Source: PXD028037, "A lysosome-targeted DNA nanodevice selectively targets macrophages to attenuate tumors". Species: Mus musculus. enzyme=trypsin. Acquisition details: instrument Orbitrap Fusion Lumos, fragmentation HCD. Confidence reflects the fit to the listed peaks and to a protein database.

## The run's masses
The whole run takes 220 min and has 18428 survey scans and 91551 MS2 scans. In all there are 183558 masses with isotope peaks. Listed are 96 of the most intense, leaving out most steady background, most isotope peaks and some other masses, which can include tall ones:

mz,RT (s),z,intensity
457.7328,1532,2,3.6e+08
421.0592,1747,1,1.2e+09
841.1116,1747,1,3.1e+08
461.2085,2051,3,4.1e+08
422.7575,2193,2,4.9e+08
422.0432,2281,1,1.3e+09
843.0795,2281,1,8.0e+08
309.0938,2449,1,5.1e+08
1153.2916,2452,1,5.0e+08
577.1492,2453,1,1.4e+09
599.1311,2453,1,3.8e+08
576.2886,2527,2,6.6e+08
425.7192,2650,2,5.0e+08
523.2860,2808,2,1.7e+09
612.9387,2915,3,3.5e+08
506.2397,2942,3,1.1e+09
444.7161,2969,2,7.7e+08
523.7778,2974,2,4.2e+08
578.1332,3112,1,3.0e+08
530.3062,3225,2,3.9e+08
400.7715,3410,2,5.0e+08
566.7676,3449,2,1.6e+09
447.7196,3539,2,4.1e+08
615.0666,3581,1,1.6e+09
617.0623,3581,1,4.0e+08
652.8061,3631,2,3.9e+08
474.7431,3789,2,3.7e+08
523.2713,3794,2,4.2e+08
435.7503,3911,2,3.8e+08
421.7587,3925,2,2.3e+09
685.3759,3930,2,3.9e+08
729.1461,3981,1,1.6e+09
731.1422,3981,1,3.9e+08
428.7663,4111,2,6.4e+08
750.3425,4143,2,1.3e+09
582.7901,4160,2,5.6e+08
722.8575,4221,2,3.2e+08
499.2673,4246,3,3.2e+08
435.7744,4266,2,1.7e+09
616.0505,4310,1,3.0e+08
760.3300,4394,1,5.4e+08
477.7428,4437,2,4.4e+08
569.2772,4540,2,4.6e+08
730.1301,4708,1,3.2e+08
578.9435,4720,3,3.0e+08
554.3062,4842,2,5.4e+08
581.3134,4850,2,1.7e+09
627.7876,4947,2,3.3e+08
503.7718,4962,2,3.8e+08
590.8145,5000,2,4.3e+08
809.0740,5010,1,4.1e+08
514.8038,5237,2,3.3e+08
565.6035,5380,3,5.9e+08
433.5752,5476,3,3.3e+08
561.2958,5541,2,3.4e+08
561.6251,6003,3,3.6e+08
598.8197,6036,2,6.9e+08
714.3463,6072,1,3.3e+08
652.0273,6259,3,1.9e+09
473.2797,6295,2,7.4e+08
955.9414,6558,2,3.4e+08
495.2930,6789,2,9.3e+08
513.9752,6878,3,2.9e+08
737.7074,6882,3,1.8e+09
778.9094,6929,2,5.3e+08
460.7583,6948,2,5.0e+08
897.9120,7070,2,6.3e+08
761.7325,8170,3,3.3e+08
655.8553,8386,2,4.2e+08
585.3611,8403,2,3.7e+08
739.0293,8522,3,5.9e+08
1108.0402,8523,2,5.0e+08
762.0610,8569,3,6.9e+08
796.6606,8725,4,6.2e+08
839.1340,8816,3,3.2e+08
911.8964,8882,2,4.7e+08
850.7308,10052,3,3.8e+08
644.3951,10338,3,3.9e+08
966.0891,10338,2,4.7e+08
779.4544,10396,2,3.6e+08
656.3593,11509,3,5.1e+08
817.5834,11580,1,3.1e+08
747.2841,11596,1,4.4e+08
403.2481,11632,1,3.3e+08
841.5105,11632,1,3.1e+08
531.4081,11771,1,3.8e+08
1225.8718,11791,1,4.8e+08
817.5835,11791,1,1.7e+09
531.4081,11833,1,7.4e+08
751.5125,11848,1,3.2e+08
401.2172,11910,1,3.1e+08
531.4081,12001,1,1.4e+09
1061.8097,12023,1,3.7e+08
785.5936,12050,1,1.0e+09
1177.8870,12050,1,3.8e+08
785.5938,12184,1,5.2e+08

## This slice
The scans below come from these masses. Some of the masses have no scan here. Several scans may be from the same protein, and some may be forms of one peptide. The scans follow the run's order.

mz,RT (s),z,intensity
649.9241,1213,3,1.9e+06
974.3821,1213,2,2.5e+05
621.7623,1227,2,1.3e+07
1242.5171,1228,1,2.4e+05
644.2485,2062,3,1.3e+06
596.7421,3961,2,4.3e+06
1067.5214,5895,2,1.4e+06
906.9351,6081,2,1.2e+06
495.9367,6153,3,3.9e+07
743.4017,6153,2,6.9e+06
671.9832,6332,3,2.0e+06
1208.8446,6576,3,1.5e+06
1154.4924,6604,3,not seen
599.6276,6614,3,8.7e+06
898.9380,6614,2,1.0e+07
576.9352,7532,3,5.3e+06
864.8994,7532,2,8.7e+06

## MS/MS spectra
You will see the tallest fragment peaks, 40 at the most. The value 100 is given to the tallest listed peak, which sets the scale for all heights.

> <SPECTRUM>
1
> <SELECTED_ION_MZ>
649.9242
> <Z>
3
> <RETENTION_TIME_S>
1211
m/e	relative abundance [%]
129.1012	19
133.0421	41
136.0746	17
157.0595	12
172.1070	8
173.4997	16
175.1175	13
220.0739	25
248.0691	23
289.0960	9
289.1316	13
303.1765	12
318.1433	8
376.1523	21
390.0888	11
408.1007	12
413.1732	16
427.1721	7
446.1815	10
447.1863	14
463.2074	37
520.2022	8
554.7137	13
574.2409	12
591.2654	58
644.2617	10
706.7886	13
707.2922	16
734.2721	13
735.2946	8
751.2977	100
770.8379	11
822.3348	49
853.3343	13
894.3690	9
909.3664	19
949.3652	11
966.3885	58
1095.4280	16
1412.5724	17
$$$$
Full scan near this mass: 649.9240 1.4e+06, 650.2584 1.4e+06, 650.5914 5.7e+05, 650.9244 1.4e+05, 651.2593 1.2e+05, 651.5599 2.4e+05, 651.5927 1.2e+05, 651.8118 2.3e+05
Marked peaks:
* 133.04 = a1
* 136.07 = imm. Y
* 175.12 = y1
* 220.07 = a2
* 248.07 = b2
* 289.10 = internal C[Carbamidomethyl]Q
* 289.13 = internal C[Carbamidomethyl]K
* 303.18 = y2
* 318.14 = internal PGY
* 376.15 = y5(2+)
* 390.09 = b3-18
* 408.10 = b3
* 427.17 = b7(2+)
* 446.18 = y3-17
* 447.19 = internal PGYE
* 463.21 = y3
* 520.20 = b9(2+)
* 554.71 = b10-18(2+)
* 574.24 = y4-17
* 591.27 = y4
* 706.79 = y12(2+)
* 707.29 = y12(2+)+i
* 734.27 = y5-17
* 751.30 = y5
* 770.84 = y13(2+)
* 822.33 = y6
* 853.33 = b7
* 894.37 = y15(2+)
* 909.37 = y7
* 949.37 = y8-17
* 966.39 = y8
* 1095.43 = y9
* 1412.57 = y12
Call: C[Carbamidomethyl]SC[Carbamidomethyl]KPGYEGSAC[Carbamidomethyl]QC[Carbamidomethyl]QR
Match confidence: 0.99
Also possible: none

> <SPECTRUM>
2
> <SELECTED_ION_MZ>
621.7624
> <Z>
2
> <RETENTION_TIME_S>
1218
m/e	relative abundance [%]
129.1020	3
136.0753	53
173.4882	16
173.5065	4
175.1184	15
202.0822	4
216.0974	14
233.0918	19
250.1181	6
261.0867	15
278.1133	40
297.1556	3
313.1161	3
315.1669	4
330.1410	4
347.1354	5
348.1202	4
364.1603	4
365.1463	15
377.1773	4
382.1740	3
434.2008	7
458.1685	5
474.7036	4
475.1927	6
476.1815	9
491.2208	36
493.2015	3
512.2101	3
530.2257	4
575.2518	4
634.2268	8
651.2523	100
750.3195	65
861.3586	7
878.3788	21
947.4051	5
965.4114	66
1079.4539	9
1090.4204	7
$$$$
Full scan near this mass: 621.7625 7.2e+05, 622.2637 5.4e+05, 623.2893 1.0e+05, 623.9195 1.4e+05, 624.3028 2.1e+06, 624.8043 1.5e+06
Marked peaks:
* 136.08 = imm. Y
* 175.12 = y1
* 202.08 = internal NS
* 216.10 = internal SQ
* 250.12 = a2
* 261.09 = b2-17
* 278.11 = b2
* 297.16 = internal SQV-18
* 315.17 = internal SQV
* 330.14 = internal NSQ
* 347.14 = b3-18
* 348.12 = b3-17
* 365.15 = b3
* 377.18 = y3
* 434.20 = y4
* 475.19 = b4-18
* 476.18 = b4-17
* 491.22 = y5
* 493.20 = b4
* 575.25 = b5-17
* 634.23 = y6-17
* 651.25 = y6
* 750.32 = y7
* 861.36 = y8-17
* 878.38 = y8
* 947.41 = y9-18
* 965.41 = y9
* 1079.45 = y10
Call: YNSQVC[Carbamidomethyl]GGSDR
Match confidence: 0.99
Also possible: none

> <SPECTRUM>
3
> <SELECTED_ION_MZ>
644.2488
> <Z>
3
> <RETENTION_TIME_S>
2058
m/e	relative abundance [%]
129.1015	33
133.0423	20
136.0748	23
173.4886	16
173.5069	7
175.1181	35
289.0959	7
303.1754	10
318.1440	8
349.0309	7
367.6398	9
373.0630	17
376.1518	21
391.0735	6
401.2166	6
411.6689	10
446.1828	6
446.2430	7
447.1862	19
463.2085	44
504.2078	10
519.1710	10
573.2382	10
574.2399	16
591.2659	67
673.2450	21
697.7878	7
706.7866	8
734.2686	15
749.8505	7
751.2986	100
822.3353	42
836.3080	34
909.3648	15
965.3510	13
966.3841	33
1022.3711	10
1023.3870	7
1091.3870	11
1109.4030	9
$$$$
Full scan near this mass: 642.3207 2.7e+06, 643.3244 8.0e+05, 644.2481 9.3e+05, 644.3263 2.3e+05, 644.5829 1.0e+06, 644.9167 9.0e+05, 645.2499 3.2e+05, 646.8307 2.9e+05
Relative to scan 1, the neutral mass is about 17.03 Da lighter. The peaks in common include that scan's y3, y4, y5, y5(2+), y6, y7, y8 and y12(2+). Moved by the same mass: scan 1's b3 to 391.07, b7 to 836.31.
Marked peaks:
* 133.04 = imm. C(cam)
* 136.07 = imm. Y
* 175.12 = y1
* 289.10 = internal C[Carbamidomethyl]Q
* 303.18 = y2
* 318.14 = internal PGY
* 367.64 = y5-17(2+)
* 373.06 = b3-18
* 376.15 = y5(2+)
* 391.07 = b3
* 411.67 = y6(2+)
* 446.18 = y3-17
* 446.24 = internal KPGY
* 447.19 = internal PGYE
* 463.21 = y3
* 504.21 = internal PGYEG
* 519.17 = b4
* 574.24 = y4-17
* 591.27 = y4
* 673.25 = b6
* 697.79 = y12-18(2+)
* 706.79 = y12(2+)
* 734.27 = y5-17
* 751.30 = y5
* 822.34 = y6
* 836.31 = b7
* 909.36 = y7
* 965.35 = b8
* 966.38 = y8
* 1022.37 = b9
* 1091.39 = b10-18
* 1109.40 = b10
Call: C[Pyro-carbamidomethyl]SC[Carbamidomethyl]KPGYEGSAC[Carbamidomethyl]QC[Carbamidomethyl]QR
Match confidence: 0.75
Also possible: another sequence or form (0.25)

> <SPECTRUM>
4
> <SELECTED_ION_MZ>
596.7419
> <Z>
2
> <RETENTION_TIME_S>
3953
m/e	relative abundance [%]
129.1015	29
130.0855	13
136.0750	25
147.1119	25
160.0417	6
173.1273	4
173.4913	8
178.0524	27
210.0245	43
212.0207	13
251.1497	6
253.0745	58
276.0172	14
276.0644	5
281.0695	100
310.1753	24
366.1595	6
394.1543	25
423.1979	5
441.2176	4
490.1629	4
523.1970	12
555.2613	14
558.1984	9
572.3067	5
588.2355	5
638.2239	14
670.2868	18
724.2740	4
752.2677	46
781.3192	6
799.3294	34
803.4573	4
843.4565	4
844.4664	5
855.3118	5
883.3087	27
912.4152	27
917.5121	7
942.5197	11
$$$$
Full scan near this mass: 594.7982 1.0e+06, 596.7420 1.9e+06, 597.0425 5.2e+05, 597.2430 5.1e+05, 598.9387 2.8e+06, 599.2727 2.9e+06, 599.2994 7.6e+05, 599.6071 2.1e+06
Marked peaks:
* 129.10 = y1-18
* 130.09 = y1-17
* 136.08 = imm. Y
* 147.11 = y1
* 251.15 = internal HL
* 253.07 = a2
* 281.07 = b2
* 310.18 = y2
* 366.16 = a3
* 394.15 = b3
* 441.22 = y3
* 490.16 = internal EDNM
* 523.20 = b4
* 555.26 = y4
* 638.22 = b5
* 670.29 = y5
* 724.27 = a6
* 752.27 = b6
* 781.32 = y6-18
* 799.33 = y6
* 855.31 = a7
* 883.31 = b7
* 912.42 = y7
Call: C[Pyro-carbamidomethyl]HLEDNMYK
Match confidence: 0.75
Also possible: another sequence or form (0.25)

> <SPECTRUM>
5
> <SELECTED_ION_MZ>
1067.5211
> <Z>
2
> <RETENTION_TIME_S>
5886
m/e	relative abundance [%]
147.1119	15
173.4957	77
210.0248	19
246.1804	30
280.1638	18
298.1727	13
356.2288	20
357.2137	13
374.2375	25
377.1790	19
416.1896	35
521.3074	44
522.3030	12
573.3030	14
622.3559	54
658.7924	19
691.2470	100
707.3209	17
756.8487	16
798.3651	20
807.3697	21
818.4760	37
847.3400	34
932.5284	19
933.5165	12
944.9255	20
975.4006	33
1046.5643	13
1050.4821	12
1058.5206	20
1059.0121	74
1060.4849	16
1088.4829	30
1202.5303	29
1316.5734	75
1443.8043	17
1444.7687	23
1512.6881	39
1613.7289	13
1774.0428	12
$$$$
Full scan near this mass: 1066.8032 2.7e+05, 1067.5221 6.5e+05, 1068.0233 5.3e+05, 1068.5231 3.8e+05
Marked peaks:
* 147.11 = y1
* 246.18 = y2
* 356.23 = y3-18
* 357.21 = y3-17
* 374.24 = y3
* 416.19 = b4
* 521.31 = y4
* 573.30 = internal PVTFQ
* 622.36 = y5
* 658.79 = b12(2+)
* 691.25 = b6
* 707.32 = b13(2+)
* 756.85 = b14(2+)
* 798.37 = b15-18(2+)
* 807.37 = b15(2+)
* 818.48 = y7
* 847.34 = b8
* 932.53 = y8
* 944.93 = b17(2+)
* 975.40 = b9
* 1046.56 = y9
* 1058.52 = prec-18(2+)
* 1059.01 = prec-17(2+)
* 1060.48 = a10
* 1088.48 = b10
* 1202.53 = b11
* 1316.57 = b12
* 1443.80 = y13
* 1512.69 = b14
* 1613.73 = b15
Call: SRGDC[Carbamidomethyl]DGVQINNPVTFQVK
Match confidence: 0.99
Also possible: none

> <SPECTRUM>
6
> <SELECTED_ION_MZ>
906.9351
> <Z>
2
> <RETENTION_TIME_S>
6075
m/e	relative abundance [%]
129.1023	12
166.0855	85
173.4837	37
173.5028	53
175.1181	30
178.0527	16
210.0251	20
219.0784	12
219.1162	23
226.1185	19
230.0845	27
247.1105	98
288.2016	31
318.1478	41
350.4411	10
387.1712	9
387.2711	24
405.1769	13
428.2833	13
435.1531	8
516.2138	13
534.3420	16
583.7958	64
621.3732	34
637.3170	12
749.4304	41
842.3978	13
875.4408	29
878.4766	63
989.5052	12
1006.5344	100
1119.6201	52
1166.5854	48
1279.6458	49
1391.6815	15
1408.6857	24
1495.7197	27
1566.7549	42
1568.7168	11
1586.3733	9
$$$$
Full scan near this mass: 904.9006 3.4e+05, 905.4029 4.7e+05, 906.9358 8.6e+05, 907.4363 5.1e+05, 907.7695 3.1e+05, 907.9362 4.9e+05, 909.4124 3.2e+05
Marked peaks:
* 175.12 = y1
* 219.08 = internal M[Oxidation]A
* 219.12 = a2
* 247.11 = b2
* 288.20 = y2
* 318.15 = b3
* 387.17 = b4-18
* 387.27 = y3
* 405.18 = b4
* 435.15 = internal M[Oxidation]ASE
* 516.21 = b5-18
* 534.34 = y4
* 621.37 = y5
* 749.43 = y6
* 878.48 = y7
* 989.51 = y8-17
* 1006.53 = y8
* 1119.62 = y9
* 1279.65 = y10
* 1408.69 = y11
* 1495.72 = y12
* 1566.75 = y13
Call: VM[Oxidation]ASEC[Carbamidomethyl]IQEQSFVIR
Match confidence: 0.99
Also possible: none

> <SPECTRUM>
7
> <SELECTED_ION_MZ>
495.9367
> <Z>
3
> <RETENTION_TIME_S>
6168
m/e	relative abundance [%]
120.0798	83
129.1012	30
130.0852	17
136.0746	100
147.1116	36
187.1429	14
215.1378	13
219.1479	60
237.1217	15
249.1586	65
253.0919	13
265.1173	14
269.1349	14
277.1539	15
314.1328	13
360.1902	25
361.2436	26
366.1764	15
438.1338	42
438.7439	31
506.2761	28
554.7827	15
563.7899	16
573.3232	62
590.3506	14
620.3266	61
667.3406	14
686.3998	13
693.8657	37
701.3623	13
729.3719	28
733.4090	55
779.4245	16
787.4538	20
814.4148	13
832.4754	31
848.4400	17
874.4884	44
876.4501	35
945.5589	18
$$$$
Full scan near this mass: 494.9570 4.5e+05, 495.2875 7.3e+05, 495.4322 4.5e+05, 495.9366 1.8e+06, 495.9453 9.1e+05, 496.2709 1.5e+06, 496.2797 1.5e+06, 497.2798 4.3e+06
Marked peaks:
* 120.08 = imm. F
* 129.10 = y1-18
* 130.09 = y1-17
* 147.11 = y1
* 187.14 = internal TL-28
* 215.14 = internal TL
* 219.15 = a2
* 253.09 = internal DH
* 314.13 = internal PDT
* 361.24 = y3
* 366.18 = internal LDH
* 506.28 = y9(2+)
* 554.78 = y10-18(2+)
* 563.79 = y10(2+)
* 573.32 = y5
* 620.33 = y11(2+)
* 686.40 = y6
* 693.87 = y12(2+)
* 787.45 = y7
* 874.49 = y8
Call: VFLDHSTLPDTLK
Match confidence: 0.99
Also possible: none

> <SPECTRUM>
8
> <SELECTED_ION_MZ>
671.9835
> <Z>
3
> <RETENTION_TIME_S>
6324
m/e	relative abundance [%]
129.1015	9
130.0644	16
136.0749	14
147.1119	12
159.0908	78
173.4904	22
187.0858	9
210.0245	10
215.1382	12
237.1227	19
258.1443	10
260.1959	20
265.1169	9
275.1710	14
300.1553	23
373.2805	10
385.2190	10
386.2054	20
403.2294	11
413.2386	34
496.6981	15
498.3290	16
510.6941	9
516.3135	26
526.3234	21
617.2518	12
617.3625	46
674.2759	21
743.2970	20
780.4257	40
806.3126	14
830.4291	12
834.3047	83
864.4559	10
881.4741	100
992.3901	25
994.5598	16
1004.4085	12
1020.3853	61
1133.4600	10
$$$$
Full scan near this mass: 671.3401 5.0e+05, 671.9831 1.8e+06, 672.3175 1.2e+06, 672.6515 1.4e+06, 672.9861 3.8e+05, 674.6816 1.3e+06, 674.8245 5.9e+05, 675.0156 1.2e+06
Marked peaks:
* 129.10 = y1-18
* 136.07 = imm. Y
* 147.11 = y1
* 159.09 = imm. W
* 215.14 = internal IT
* 237.12 = internal TY-28
* 258.14 = y2-17
* 265.12 = internal TY
* 275.17 = y2
* 385.22 = y3-18
* 386.21 = y3-17
* 403.23 = y3
* 510.69 = b8(2+)
* 516.31 = y4
* 617.25 = b5
* 617.36 = y5
* 674.28 = b6
* 780.43 = y6
* 806.31 = a7
* 834.30 = b7
* 864.46 = y7-17
* 881.47 = y7
* 992.39 = a8
* 994.56 = y8
* 1020.39 = b8
* 1133.46 = b9
Call: ERDSEGC[Carbamidomethyl]WITYTLQQK
Match confidence: 0.99
Also possible: none

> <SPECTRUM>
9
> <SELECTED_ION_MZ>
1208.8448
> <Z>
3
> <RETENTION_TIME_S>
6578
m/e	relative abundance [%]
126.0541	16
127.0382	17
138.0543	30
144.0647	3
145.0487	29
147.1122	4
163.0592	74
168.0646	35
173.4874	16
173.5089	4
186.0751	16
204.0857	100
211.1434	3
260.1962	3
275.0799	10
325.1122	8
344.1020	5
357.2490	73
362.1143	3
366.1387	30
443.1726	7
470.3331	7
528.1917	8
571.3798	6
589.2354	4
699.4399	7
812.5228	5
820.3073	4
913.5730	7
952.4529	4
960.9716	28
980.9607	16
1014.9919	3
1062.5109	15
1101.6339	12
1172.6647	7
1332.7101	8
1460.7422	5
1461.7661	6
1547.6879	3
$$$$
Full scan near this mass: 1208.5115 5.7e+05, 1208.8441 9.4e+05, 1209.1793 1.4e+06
Marked peaks:
* 138.05 = oxonium HexNAc fragment
* 144.06 = oxonium HexNAc fragment
* 147.11 = y1
* 168.06 = oxonium HexNAc-2H2O
* 186.08 = oxonium HexNAc-H2O
* 204.09 = oxonium HexNAc
* 211.14 = internal IP
* 260.20 = y2
* 275.08 = b2
* 344.10 = b3-18
* 357.25 = y3
* 362.11 = b3
* 366.14 = oxonium HexHexNAc
* 443.17 = b4-18
* 470.33 = y4
* 528.19 = oxonium Hex2HexNAc
* 571.38 = y5
* 589.24 = b5
* 699.44 = y6
* 812.52 = y7
* 820.31 = b7
* 913.57 = y8
* 960.97 = Y0(2+)
* 1062.51 = Y1(2+)
* 1101.63 = y10
* 1172.66 = y11
* 1332.71 = y12
* 1460.74 = y13
Call: N[Glycan:HexNAc2Hex8]C[Carbamidomethyl]SVQC[Carbamidomethyl]AGMTLQTIPLK isolated at M+1
Match confidence: 0.90
Also possible: none

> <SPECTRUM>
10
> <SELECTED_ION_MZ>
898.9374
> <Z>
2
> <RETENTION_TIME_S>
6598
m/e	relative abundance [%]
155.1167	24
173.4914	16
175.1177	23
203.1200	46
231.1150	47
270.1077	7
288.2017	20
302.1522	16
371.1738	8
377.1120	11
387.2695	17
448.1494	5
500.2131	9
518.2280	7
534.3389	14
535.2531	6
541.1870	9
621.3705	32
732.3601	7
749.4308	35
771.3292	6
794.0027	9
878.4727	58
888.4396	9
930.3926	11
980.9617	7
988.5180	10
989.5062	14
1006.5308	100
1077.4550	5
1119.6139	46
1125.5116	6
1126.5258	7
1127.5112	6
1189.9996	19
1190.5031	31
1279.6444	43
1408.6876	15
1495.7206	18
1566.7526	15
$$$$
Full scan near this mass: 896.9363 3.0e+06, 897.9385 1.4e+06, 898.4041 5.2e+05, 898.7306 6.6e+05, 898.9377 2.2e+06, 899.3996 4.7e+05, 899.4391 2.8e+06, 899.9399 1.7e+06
Against scan 6, the neutral mass is about 16.00 Da lighter. Recurring here: that scan's y6, y7, y8, y9, y10, y11, y12 and y13. Shifted by that mass: scan 6's b2 to 231.12, b3 to 302.15.
Marked peaks:
* 175.12 = y1
* 203.12 = a2
* 231.12 = b2
* 288.20 = y2
* 302.15 = b3
* 371.17 = b4-18
* 377.11 = internal SEC[Carbamidomethyl]
* 387.27 = y3
* 448.15 = internal ASEC[Carbamidomethyl]
* 500.21 = b5-18
* 518.23 = b5
* 534.34 = y4
* 621.37 = y5
* 749.43 = y6
* 878.47 = y7
* 988.52 = y8-18
* 989.51 = y8-17
* 1006.53 = y8
* 1119.61 = y9
* 1279.64 = y10
* 1408.69 = y11
* 1495.72 = y12
* 1566.75 = y13
Call: VMASEC[Carbamidomethyl]IQEQSFVIR
Match confidence: 0.99
Also possible: none

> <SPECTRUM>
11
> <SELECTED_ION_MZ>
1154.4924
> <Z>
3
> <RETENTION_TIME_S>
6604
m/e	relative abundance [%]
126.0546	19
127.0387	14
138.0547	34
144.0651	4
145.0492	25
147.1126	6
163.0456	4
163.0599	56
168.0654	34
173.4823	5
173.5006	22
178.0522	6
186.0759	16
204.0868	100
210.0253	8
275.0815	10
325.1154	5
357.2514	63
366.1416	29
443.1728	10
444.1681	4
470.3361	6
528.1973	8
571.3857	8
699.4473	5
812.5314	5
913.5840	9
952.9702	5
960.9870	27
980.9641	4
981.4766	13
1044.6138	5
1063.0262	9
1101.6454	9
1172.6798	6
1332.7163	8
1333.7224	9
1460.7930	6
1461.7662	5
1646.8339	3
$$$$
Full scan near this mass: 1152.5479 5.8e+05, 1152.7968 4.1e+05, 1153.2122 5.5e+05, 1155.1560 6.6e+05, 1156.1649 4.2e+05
Marked peaks: none made
Call: not identified

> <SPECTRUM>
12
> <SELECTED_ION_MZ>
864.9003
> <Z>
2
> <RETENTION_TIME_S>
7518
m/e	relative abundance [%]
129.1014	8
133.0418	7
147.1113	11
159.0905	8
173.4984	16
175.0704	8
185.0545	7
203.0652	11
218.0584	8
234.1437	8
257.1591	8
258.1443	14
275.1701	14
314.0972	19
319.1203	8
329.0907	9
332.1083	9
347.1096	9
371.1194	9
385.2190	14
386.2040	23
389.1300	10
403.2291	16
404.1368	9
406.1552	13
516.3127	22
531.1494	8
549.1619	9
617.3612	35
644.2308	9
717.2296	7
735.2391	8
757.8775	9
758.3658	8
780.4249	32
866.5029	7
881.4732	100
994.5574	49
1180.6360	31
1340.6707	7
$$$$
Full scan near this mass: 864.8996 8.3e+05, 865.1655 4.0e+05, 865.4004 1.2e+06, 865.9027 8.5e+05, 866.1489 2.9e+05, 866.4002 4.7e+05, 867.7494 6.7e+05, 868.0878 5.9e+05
Compared with scan 8, the neutral mass is about 285.14 Da lighter. Shared peaks include scan 8's y1, y2, y3, y4, y5, y6, y7 and y8. Shifted by that mass: scan 8's b5 to 332.11 (b3 here), b6 to 389.13 (b4 here), b7 to 549.16 (b5 here), b8 to 735.24 (b6 here).
Marked peaks:
* 129.10 = y1-18
* 133.04 = imm. C(cam)
* 147.11 = y1
* 159.09 = imm. W
* 175.07 = a2
* 185.05 = b2-18
* 203.07 = b2
* 218.06 = internal GC[Carbamidomethyl]
* 257.16 = y2-18
* 258.14 = y2-17
* 275.17 = y2
* 314.10 = b3-18
* 332.11 = b3
* 371.12 = b4-18
* 385.22 = y3-18
* 386.20 = y3-17
* 389.13 = b4
* 403.23 = y3
* 404.14 = internal GC[Carbamidomethyl]W
* 516.31 = y4
* 531.15 = b5-18
* 549.16 = b5
* 617.36 = y5
* 717.23 = b6-18
* 735.24 = b6
* 780.42 = y6
* 881.47 = y7
* 994.56 = y8
* 1180.64 = y9
* 1340.67 = y10
Call: DSEGC[Carbamidomethyl]WITYTLQQK
Match confidence: 0.99
Also possible: none

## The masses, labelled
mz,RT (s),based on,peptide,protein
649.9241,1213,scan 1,C[Carbamidomethyl]SC[Carbamidomethyl]KPGYEGSAC[Carbamidomethyl]QC[Carbamidomethyl]QR,Itgb2
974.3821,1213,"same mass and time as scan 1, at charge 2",C[Carbamidomethyl]SC[Carbamidomethyl]KPGYEGSAC[Carbamidomethyl]QC[Carbamidomethyl]QR,Itgb2
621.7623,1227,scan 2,YNSQVC[Carbamidomethyl]GGSDR,Itgb2
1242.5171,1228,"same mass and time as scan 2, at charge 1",YNSQVC[Carbamidomethyl]GGSDR,Itgb2
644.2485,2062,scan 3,C[Pyro-carbamidomethyl]SC[Carbamidomethyl]KPGYEGSAC[Carbamidomethyl]QC[Carbamidomethyl]QR (uncertain),"Itgb2, if the peptide is right"
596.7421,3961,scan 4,C[Pyro-carbamidomethyl]HLEDNMYK (uncertain),"Itgb2, if the peptide is right"
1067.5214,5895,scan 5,SRGDC[Carbamidomethyl]DGVQINNPVTFQVK,Itgb2
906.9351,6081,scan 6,VM[Oxidation]ASEC[Carbamidomethyl]IQEQSFVIR,Itgb2
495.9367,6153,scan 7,VFLDHSTLPDTLK,Itgb2
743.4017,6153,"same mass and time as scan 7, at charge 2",VFLDHSTLPDTLK,Itgb2
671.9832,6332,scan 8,ERDSEGC[Carbamidomethyl]WITYTLQQK,Itgb2
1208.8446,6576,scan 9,N[Glycan:HexNAc2Hex8]C[Carbamidomethyl]SVQC[Carbamidomethyl]AGMTLQTIPLK isolated at M+1,Itgb2
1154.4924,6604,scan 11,not assigned,-
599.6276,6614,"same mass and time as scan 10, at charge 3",VMASEC[Carbamidomethyl]IQEQSFVIR,Itgb2
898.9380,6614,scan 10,VMASEC[Carbamidomethyl]IQEQSFVIR,Itgb2
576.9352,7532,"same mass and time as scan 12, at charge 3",DSEGC[Carbamidomethyl]WITYTLQQK,Itgb2
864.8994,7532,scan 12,DSEGC[Carbamidomethyl]WITYTLQQK,Itgb2

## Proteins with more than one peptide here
- Scans 1, 2, 5, 6, 7, 8, 9, 10 and 12: 8 peptides of Integrin beta-2 (Itgb2, P11835). These scans cover residues 368-380, 397-430, 545-555, 563-578, 644-660 and 666-681 of its 771 residues. Scans 3 and 4 may belong here too.